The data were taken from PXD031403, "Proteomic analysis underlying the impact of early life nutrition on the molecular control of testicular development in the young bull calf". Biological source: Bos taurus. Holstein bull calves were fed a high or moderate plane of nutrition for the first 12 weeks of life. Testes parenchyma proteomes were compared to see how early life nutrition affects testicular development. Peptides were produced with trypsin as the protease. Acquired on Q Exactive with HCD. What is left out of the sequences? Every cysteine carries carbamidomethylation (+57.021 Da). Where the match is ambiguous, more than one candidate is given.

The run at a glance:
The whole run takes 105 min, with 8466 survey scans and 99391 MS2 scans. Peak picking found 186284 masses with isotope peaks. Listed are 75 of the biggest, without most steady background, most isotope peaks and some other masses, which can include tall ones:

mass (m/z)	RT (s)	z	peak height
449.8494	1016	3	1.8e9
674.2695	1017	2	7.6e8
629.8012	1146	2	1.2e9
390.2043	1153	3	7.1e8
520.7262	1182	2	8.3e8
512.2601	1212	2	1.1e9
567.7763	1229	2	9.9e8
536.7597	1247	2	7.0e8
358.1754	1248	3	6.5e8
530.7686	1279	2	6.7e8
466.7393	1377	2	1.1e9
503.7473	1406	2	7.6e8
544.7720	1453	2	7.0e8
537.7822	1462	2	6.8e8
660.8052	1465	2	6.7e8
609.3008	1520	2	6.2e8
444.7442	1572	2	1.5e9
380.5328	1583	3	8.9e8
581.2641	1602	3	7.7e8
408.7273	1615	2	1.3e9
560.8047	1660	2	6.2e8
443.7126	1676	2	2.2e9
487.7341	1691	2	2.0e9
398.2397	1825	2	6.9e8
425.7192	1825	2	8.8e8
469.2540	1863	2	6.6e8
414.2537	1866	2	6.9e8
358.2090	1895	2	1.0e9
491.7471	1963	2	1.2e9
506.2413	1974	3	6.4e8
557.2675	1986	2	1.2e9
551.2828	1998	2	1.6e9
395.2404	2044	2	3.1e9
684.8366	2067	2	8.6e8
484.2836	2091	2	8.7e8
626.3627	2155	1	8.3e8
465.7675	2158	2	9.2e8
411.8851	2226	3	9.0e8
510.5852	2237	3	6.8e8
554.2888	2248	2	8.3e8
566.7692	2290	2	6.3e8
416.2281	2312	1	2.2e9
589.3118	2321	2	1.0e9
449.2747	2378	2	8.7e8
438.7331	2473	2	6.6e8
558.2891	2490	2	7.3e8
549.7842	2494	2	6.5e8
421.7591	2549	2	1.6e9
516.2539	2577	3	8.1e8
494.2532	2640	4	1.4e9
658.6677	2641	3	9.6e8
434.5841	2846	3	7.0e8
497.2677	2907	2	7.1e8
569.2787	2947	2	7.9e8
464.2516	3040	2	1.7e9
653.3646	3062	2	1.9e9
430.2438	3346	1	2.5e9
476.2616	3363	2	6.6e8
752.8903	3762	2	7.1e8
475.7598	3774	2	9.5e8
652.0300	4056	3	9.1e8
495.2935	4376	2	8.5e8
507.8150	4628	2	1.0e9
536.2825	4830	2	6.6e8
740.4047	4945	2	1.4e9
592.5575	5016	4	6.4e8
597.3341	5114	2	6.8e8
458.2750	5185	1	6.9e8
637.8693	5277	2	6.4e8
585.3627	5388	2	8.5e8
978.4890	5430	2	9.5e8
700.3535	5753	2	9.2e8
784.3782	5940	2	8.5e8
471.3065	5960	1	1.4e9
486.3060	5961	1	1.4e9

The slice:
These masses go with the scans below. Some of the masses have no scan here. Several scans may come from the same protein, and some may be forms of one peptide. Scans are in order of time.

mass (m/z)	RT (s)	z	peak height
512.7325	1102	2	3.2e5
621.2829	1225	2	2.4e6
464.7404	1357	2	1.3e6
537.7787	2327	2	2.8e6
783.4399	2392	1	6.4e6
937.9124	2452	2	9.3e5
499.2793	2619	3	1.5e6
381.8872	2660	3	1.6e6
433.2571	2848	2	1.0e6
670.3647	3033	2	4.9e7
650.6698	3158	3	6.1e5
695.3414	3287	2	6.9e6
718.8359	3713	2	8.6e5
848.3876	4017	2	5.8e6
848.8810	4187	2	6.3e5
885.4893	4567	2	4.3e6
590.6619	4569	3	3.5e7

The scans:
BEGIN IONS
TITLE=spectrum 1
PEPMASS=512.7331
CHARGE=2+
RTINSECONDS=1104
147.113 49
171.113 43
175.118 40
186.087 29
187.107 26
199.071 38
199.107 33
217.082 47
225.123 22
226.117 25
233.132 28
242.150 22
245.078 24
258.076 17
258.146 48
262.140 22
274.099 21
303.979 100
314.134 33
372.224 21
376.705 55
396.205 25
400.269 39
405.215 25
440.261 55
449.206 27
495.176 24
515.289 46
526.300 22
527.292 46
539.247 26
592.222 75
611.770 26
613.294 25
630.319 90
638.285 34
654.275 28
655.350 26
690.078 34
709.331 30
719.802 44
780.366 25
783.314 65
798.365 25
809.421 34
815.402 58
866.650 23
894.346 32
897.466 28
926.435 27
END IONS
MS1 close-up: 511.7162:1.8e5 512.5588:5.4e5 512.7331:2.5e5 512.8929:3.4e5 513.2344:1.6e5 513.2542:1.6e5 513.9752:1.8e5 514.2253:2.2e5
Peak identities: [(147.113, "y1+"), (225.123, "b2-NH3+"), (242.150, "b2+"), (262.140, "y2+"), (539.247, "y4+"), (654.275, "y5+"), (783.314, "y6+"), (894.346, "y7-NH3+")]
Top candidate: IQEDYNDK, strong
Protein: Gamma-tubulin complex component (TUBGCP2, A0ABI0NKK4)

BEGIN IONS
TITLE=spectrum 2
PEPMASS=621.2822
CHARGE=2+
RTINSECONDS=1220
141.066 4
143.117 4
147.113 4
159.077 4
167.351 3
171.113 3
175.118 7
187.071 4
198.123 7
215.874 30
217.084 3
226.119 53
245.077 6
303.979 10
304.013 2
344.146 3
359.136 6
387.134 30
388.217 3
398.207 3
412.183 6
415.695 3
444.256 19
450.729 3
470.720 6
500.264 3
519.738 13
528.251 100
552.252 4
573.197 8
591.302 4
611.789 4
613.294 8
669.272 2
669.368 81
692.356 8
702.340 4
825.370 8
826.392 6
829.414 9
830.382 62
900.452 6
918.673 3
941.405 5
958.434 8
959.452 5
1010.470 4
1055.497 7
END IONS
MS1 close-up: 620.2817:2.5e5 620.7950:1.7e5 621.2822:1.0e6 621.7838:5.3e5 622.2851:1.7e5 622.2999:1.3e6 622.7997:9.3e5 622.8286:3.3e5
Peak identities: [(159.077, "a2+"), (175.118, "y1+"), (187.071, "b2+"), (198.123, "internal-PQ-CO"), (226.119, "internal-PQ"), (387.134, "internal-CPQ[+0.9840]"), (412.183, "b4+"), (415.695, "y7++"), (444.256, "y4+"), (470.720, "y8-H2O++"), (519.738, "y9-NH3++"), (528.251, "y9++"), (669.272, "b6+"), (830.382, "y7+"), (958.434, "y8+"), (1055.497, "y9+")]
Top candidate: ADPQCPQ[+0.9840]PATR, strong
Protein: Complement C3 (C3, Q2UVX4)

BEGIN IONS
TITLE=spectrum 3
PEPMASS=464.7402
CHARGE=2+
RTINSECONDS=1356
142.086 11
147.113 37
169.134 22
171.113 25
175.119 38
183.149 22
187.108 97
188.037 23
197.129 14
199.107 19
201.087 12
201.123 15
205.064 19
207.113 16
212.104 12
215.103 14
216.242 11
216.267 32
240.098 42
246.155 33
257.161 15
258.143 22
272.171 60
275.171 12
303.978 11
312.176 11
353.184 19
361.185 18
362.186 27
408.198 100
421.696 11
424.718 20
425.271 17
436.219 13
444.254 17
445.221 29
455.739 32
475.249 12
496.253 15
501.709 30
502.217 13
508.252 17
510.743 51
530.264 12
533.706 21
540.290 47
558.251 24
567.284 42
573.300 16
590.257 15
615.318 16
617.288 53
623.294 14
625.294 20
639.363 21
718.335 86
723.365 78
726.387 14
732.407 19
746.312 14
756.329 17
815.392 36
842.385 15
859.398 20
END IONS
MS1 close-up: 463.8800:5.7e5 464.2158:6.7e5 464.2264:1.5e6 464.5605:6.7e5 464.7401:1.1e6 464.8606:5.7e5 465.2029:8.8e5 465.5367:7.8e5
Peak identities: [(175.119, "y1+"), (183.149, "a2+"), (272.171, "y2+"), (408.198, "y7++"), (455.739, "parent-H2O++"), (617.288, "y5+"), (718.335, "y6+"), (815.392, "y7+")]
Top candidate: LPTSEEPR, very strong
Protein: Zinc finger protein 609 (ZNF609, E1B9Q8)

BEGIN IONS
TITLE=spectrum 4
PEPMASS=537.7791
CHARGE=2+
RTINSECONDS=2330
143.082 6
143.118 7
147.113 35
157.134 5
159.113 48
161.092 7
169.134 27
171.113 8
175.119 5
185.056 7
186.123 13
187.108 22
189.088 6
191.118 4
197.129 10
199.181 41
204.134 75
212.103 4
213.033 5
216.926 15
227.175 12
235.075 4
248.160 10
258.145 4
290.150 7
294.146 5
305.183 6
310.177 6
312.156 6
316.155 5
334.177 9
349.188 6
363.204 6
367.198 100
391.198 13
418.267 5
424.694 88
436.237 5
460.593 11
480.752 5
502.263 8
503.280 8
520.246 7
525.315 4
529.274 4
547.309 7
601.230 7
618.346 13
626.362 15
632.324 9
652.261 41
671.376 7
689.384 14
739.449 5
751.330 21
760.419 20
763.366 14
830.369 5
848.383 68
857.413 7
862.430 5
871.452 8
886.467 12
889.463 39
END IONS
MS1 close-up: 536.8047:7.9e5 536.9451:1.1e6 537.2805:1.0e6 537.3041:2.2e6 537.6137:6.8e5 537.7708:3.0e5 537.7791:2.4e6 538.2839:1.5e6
Peak identities: [(147.113, "y1+"), (199.181, "a2+"), (227.175, "b2+"), (248.160, "y2+"), (312.156, "internal-PVD"), (424.694, "y7++"), (601.230, "internal-PVDCE"), (652.261, "y5+"), (751.330, "y6+"), (830.369, "y7-H2O+"), (848.383, "y7+")]
Top candidate: LLPVDCETK, strong
Protein: LEM domain-containing protein 2 (LEMD2, E1B828)
Probably co-isolated: SVEAAAELSAK (2+, m/z 538.29): b2+ 187.108, y3+ 305.183, y4+ 418.267, y5+ 547.309, y6+ 618.346, y7+ 689.384, y8+ 760.419, y9+ 889.463

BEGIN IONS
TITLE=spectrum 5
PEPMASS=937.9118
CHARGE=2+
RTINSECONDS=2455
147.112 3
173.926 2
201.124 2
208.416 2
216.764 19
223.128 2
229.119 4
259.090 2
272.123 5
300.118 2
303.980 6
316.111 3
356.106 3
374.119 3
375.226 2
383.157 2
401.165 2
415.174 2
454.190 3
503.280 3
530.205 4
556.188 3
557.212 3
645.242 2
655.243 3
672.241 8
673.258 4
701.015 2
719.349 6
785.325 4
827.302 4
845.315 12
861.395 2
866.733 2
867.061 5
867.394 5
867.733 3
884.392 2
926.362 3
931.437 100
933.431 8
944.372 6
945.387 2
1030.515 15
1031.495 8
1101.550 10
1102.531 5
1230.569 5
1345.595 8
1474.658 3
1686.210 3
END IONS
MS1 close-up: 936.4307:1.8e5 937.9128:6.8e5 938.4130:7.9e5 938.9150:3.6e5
Peak identities: [(147.112, "y1+"), (201.124, "internal-VE-CO"), (229.119, "internal-VE"), (259.090, "internal-EE"), (272.123, "b3+"), (300.118, "internal-PDS"), (316.111, "internal-DEA"), (356.106, "internal-EED-H2O"), (374.119, "internal-EED"), (375.226, "y3+"), (383.157, "b4-H2O+"), (401.165, "b4+"), (503.280, "y4+"), (530.205, "b5+"), (645.242, "b6+"), (672.241, "internal-PDSEQD"), (719.349, "y6+"), (827.302, "b8-H2O+"), (845.315, "b8+"), (926.362, "b9-H2O+"), (931.437, "y8+"), (944.372, "b9+"), (1030.515, "y9+"), (1101.550, "y10+"), (1230.569, "y11+"), (1345.595, "y12+"), (1474.658, "y13+")]
Top candidate: GDVEEDEAVPDSEQDIK, very strong
Protein: Transportin 2 (TNPO2, A0A3Q1MEC9)

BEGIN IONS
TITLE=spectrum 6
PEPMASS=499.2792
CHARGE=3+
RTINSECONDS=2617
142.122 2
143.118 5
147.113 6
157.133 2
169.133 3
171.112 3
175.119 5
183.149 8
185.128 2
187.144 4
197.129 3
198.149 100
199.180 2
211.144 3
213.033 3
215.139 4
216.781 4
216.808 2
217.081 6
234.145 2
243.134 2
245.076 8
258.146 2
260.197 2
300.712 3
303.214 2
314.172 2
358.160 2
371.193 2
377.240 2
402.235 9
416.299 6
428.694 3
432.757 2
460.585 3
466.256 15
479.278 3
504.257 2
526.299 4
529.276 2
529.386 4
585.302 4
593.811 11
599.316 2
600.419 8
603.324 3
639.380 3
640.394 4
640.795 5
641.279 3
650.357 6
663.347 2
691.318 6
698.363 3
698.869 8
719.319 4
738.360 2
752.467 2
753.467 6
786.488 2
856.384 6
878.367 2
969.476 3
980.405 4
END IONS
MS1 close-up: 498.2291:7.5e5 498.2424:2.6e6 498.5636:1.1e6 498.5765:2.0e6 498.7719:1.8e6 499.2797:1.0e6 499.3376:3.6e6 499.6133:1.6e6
Peak identities: [(169.133, "a2+"), (175.119, "y1+"), (197.129, "b2+"), (300.712, "y5++"), (303.214, "y2+"), (416.299, "y3+"), (466.256, "y13+++"), (479.278, "y9++"), (529.386, "y4+"), (585.302, "y11-NH3++"), (593.811, "y11++"), (600.419, "y5+"), (650.357, "y12++"), (786.488, "y7+")]
Top candidate: VPINDGNGEAILKR, very strong
Protein: Complement C3 (C3, Q2UVX4)

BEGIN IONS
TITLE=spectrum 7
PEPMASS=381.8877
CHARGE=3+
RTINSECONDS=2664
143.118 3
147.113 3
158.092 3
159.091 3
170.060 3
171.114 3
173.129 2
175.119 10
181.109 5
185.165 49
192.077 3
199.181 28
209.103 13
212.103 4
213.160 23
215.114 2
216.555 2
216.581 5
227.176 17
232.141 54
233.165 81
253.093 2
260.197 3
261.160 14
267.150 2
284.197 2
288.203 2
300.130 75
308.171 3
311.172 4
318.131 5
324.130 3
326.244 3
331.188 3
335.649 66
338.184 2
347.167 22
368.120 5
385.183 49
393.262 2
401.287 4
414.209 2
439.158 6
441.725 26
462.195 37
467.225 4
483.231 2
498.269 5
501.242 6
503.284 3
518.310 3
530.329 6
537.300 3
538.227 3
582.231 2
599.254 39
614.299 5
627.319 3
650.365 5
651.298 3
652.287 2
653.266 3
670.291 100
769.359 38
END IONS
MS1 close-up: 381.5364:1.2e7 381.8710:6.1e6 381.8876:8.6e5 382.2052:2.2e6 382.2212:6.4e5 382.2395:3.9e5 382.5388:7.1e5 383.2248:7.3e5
Peak identities: [(158.092, "y1-NH3+"), (175.119, "y1+"), (288.203, "y2+"), (401.287, "y3+"), (414.209, "b3+"), (483.231, "b4-H2O+"), (501.242, "b4+"), (530.329, "y4+")]
Top candidate: RQESLELIR, strong
Protein: Complement C3 (C3, Q2UVX4)
Probably co-isolated: FLIVAHDDGR (3+, m/z 381.54): y2+ 232.141, b2+ 261.160, y3+ 347.167, y4+ 462.195, y5+ 599.254, y6+ 670.291, y7+ 769.359

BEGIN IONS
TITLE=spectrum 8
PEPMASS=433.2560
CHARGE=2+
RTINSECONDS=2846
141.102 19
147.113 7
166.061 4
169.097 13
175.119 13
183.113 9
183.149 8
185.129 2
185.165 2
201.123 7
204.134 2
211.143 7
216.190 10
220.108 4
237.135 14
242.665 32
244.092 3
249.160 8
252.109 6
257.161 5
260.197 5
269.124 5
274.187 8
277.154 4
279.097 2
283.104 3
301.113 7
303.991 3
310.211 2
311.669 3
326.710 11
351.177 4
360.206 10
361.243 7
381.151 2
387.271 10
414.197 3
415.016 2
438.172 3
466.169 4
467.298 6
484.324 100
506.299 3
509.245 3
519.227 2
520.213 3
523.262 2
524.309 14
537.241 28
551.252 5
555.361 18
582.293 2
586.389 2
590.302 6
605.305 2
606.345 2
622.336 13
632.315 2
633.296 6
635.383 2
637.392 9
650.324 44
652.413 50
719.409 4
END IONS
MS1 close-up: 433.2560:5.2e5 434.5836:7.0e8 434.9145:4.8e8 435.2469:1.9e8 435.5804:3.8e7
Peak identities: [(147.113, "y1+"), (201.123, "a2+"), (260.197, "y2+"), (361.243, "y3+"), (506.299, "y4-H2O+"), (524.309, "y4+"), (637.392, "y5+")]
Top candidate: EVIYTLK, strong
Protein: Gamma-tubulin complex component (TUBGCP2, A0ABI0NKK4)

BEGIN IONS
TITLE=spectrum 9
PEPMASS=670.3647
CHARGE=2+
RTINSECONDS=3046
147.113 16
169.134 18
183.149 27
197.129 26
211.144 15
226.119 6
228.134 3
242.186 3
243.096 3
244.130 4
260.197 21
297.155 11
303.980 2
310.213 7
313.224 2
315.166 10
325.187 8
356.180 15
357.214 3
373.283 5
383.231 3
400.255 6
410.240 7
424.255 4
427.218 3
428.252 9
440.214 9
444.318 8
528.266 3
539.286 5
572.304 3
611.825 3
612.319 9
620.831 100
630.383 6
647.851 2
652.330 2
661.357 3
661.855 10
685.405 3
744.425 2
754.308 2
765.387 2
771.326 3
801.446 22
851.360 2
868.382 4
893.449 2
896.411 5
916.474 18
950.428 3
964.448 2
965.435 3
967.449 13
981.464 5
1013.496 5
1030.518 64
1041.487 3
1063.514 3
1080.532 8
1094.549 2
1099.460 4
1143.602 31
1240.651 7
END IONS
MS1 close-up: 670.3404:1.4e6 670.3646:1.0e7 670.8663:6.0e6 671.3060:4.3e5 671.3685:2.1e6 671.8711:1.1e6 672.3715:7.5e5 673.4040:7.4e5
Compared with scan 6, this peptide measures about 156.10 Da lighter. Recurring here: scan 6's b2+. Moved by the same mass: scan 6's y2+ to 147.113 (y1+ here), y3+ to 260.197 (y2+ here), y4+ to 373.283 (y3+ here), y5+ to 444.318 (y4+ here), y7+ to 630.383 (y6+ here).
Peak identities: [(147.113, "y1+"), (169.134, "a2+"), (183.149, "internal-PI-CO"), (197.129, "b2+"), (211.144, "internal-PI"), (228.134, "internal-IN"), (242.186, "y2-H2O+"), (260.197, "y2+"), (310.213, "b3+"), (325.187, "internal-PIN"), (373.283, "y3+"), (424.255, "b4+"), (440.214, "internal-PIND"), (444.318, "y4+"), (539.286, "b5+"), (572.304, "y11++"), (611.825, "y12-H2O++"), (612.319, "y12-NH3++"), (620.831, "y12++"), (630.383, "y6+"), (661.357, "parent-H2O++"), (661.855, "parent-NH3++"), (744.425, "y7+"), (801.446, "y8+"), (896.411, "b9+"), (916.474, "y9+"), (950.428, "b10-NH3+"), (967.449, "b10+"), (1013.496, "y10-NH3+"), (1030.518, "y10+"), (1063.514, "b11-NH3+"), (1080.532, "b11+"), (1143.602, "y11+"), (1240.651, "y12+")]
Top candidate: VPINDGNGEAILK, very strong
Protein: Complement C3 (C3, Q2UVX4)

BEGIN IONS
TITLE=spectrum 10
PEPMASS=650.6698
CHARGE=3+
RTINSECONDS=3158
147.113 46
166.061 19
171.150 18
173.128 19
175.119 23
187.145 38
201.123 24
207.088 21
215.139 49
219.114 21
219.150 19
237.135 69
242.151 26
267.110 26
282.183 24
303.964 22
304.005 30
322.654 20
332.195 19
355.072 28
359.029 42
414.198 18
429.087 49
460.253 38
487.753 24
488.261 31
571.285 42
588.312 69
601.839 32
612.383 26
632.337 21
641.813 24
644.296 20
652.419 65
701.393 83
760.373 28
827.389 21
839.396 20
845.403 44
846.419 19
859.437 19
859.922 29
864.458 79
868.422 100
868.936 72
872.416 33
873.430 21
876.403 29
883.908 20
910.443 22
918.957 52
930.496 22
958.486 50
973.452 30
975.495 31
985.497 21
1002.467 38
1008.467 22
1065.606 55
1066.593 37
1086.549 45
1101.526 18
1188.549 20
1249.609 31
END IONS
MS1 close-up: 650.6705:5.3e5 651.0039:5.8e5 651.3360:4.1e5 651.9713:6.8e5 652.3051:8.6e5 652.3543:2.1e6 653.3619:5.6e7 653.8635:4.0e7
Peak identities: [(147.113, "y1+"), (187.145, "a2+"), (201.123, "y2-NH3+"), (215.139, "b2+"), (242.151, "internal-LQ"), (332.195, "y3+"), (414.198, "b7-H2O++"), (460.253, "y4+"), (571.285, "y5-NH3+"), (588.312, "y5+"), (701.393, "y6+"), (827.389, "b7-H2O+"), (845.403, "b7+"), (859.437, "y14-H2O++"), (859.922, "y14-NH3++"), (864.458, "y7+"), (910.443, "y15-NH3++"), (918.957, "y15++"), (930.496, "a8+"), (958.486, "b8+"), (975.495, "y8-NH3+"), (1086.549, "b9+"), (1249.609, "b10+")]
Top candidate: LTEDRETLQYLQQNAK, very strong
Protein: Gamma-tubulin complex component (TUBGCP2, A0ABI0NKK4)

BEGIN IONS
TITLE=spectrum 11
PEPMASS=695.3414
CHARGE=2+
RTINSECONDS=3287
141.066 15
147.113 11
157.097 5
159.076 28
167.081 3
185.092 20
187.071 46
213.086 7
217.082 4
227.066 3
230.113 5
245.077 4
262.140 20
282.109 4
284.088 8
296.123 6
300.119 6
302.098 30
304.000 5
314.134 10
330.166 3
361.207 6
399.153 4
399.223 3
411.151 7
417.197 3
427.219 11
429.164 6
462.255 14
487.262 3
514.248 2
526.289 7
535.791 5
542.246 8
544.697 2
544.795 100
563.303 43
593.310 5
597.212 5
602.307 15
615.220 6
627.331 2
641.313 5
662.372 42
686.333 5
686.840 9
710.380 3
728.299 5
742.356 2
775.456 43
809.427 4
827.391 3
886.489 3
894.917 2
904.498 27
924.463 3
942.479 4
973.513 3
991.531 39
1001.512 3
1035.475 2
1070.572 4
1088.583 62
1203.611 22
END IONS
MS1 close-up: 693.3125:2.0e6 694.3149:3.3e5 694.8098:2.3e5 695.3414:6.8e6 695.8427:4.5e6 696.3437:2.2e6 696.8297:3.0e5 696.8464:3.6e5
Peak identities: [(147.113, "y1+"), (157.097, "internal-PS-CO"), (159.076, "a2+"), (167.081, "internal-PS-H2O"), (185.092, "internal-PS"), (187.071, "b2+"), (213.086, "internal-DP"), (217.082, "internal-SE"), (227.066, "internal-ED-H2O"), (245.077, "internal-ED"), (262.140, "y2+"), (282.109, "internal-DPS-H2O"), (284.088, "b3-H2O+"), (296.123, "internal-PSE-H2O"), (300.119, "internal-DPS"), (302.098, "b3+"), (314.134, "internal-PSE"), (330.166, "internal-SEL"), (361.207, "y3+"), (399.153, "b4+"), (417.197, "internal-TTVD"), (427.219, "internal-PSEL"), (429.164, "internal-EDPS"), (462.255, "y4+"), (487.262, "y9-H2O++"), (526.289, "internal-PSELV"), (535.791, "y10-H2O++"), (544.795, "y10++"), (563.303, "y5+"), (597.212, "b6-H2O+"), (602.307, "y11++"), (615.220, "b6+"), (627.331, "internal-PSELVT"), (662.372, "y6+"), (686.333, "parent-H2O++"), (775.456, "y7+"), (886.489, "y8-H2O+"), (904.498, "y8+"), (973.513, "y9-H2O+"), (991.531, "y9+"), (1070.572, "y10-H2O+"), (1088.583, "y10+"), (1203.611, "y11+")]
Top candidate: GEDPSELVTTVDK, very strong
Protein: LEM domain-containing protein 2 (LEMD2, E1B828)

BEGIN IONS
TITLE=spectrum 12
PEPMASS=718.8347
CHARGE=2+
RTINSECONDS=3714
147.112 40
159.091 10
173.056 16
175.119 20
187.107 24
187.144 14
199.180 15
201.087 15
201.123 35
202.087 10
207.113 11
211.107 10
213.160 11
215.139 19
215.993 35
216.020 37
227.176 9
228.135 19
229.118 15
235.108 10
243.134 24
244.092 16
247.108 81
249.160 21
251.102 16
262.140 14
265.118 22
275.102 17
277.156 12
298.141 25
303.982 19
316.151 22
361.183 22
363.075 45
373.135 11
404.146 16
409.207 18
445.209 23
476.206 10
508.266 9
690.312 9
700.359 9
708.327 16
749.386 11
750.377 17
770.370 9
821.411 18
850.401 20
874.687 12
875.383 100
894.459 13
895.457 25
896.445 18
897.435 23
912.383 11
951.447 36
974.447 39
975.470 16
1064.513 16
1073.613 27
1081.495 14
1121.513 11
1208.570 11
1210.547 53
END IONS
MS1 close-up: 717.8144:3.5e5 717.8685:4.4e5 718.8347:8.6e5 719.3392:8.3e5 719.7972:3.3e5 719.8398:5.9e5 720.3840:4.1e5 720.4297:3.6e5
Peak identities: [(175.119, "y1+"), (201.123, "a2+"), (211.107, "b2-H2O+"), (229.118, "b2+"), (298.141, "b3-H2O+"), (316.151, "b3+"), (361.183, "y3+"), (445.209, "b4-H2O+"), (476.206, "y4+"), (690.312, "y6+"), (875.383, "y8+"), (974.447, "y9+"), (1121.513, "y10+"), (1208.570, "y11+")]
Top candidate: DLSFVGQDVDGER, very strong
Protein: CTP synthase 2 (CTPS2, Q1RMS2)

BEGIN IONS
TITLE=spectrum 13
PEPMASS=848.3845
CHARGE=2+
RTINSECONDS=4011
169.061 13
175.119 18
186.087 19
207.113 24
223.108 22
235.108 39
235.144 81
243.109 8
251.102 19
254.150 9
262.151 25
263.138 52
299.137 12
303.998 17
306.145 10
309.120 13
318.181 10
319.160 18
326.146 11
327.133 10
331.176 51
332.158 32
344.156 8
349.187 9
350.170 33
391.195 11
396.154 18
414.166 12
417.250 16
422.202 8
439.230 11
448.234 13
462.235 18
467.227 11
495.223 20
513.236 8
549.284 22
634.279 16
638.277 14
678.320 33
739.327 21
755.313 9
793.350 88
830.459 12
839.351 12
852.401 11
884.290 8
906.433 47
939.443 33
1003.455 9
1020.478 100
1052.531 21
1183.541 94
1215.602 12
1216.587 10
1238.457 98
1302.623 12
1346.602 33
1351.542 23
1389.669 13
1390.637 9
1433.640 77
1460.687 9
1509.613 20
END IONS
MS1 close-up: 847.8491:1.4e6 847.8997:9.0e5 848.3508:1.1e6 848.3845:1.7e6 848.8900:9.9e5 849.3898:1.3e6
Peak identities: [(175.119, "y1+"), (223.108, "internal-YS-CO"), (235.144, "a2+"), (251.102, "internal-YS"), (263.138, "b2+"), (299.137, "internal-YY-CO"), (327.133, "internal-YY"), (332.158, "b3-H2O+"), (350.170, "b3+"), (391.195, "internal-YNL"), (396.154, "internal-YSY-H2O"), (414.166, "internal-YSY"), (448.234, "y3+"), (495.223, "b4-H2O+"), (513.236, "b4+"), (549.284, "y4+"), (678.320, "y5+"), (793.350, "y6+"), (906.433, "y7+"), (1003.455, "y8-NH3+"), (1020.478, "y8+"), (1183.541, "y9+"), (1346.602, "y10+"), (1433.640, "y11+")]
Top candidate: VYSYYNLDETCIR, very strong
Protein: Complement C3 (C3, Q2UVX4)

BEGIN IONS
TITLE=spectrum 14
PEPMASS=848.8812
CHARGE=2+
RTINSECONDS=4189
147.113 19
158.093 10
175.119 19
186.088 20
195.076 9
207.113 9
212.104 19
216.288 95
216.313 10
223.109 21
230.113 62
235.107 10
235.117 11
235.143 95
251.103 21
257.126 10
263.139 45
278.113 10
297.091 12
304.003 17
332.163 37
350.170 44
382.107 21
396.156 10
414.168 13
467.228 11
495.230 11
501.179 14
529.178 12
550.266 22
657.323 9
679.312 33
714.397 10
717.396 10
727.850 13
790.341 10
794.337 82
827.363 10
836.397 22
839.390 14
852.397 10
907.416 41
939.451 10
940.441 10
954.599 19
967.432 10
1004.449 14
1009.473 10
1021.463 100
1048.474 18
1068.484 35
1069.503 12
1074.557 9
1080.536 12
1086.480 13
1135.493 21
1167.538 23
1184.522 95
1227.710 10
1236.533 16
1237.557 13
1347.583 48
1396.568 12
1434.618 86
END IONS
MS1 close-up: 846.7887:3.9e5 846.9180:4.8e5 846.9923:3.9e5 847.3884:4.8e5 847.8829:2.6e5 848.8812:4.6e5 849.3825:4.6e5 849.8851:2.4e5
Peak identities: -
Top candidate: no reliable match

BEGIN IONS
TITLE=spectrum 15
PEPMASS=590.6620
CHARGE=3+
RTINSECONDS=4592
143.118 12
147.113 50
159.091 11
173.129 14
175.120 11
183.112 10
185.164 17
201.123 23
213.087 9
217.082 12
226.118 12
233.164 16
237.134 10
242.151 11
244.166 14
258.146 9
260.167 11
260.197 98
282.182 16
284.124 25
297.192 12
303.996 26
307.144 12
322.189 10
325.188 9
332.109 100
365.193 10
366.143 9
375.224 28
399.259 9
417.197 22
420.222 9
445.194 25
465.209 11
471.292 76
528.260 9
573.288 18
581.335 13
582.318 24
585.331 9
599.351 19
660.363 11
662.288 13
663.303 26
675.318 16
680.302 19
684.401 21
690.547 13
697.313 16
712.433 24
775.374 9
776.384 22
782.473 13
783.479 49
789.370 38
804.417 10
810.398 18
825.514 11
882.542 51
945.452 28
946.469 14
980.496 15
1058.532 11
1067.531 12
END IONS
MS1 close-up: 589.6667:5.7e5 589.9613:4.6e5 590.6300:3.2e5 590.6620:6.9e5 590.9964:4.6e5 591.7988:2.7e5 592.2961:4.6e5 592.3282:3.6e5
Peak identities: [(147.113, "y1+"), (226.118, "internal-PGA"), (237.134, "b2+"), (325.188, "internal-PGAV"), (365.193, "b3+"), (471.292, "y5+"), (528.260, "b4+"), (582.318, "y6-NH3+"), (599.351, "y6+"), (675.318, "b5+"), (712.433, "y7+"), (789.370, "b6+"), (825.514, "y8+"), (882.542, "y9+"), (945.452, "b8+"), (1058.532, "b9+")]
Top candidate: VHQYFNVGLIQPGAVK, very strong
Protein: Complement C3 (C3, Q2UVX4)

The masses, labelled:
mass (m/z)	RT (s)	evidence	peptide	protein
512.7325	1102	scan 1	IQEDYNDK	TUBGCP2
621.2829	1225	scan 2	ADPQCPQ[+0.9840]PATR	C3
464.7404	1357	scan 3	LPTSEEPR	ZNF609
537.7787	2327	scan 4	LLPVDCETK	LEMD2
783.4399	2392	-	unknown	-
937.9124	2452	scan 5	GDVEEDEAVPDSEQDIK	TNPO2
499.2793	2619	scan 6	VPINDGNGEAILKR	C3
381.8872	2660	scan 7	RQESLELIR	C3
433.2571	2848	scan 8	EVIYTLK	TUBGCP2
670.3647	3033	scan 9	VPINDGNGEAILK	C3
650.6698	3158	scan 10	LTEDRETLQYLQQNAK	TUBGCP2
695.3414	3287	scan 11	GEDPSELVTTVDK	LEMD2
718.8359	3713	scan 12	DLSFVGQDVDGER	CTPS2
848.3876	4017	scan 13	VYSYYNLDETCIR	C3
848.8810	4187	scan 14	unknown	-
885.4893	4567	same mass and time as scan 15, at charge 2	VHQYFNVGLIQPGAVK	C3
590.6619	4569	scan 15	VHQYFNVGLIQPGAVK	C3

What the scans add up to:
- Scans 1, 8 and 10: 3 peptides of Gamma-tubulin complex component (TUBGCP2, A0ABI0NKK4). These scans cover residues 88-103, 454-461 and 509-515 of its 940 residues.
- Scans 2, 6, 7, 9, 13 and 15: 6 peptides of Complement C3 (C3, Q2UVX4). These scans cover residues 290-303, 656-666, 1041-1049 and 1461-1489 of its 1661 residues.
- Scans 4 and 11: 2 peptides of LEM domain-containing protein 2 (LEMD2, E1B828). These scans cover residues 240-248 and 332-344 of its 495 residues.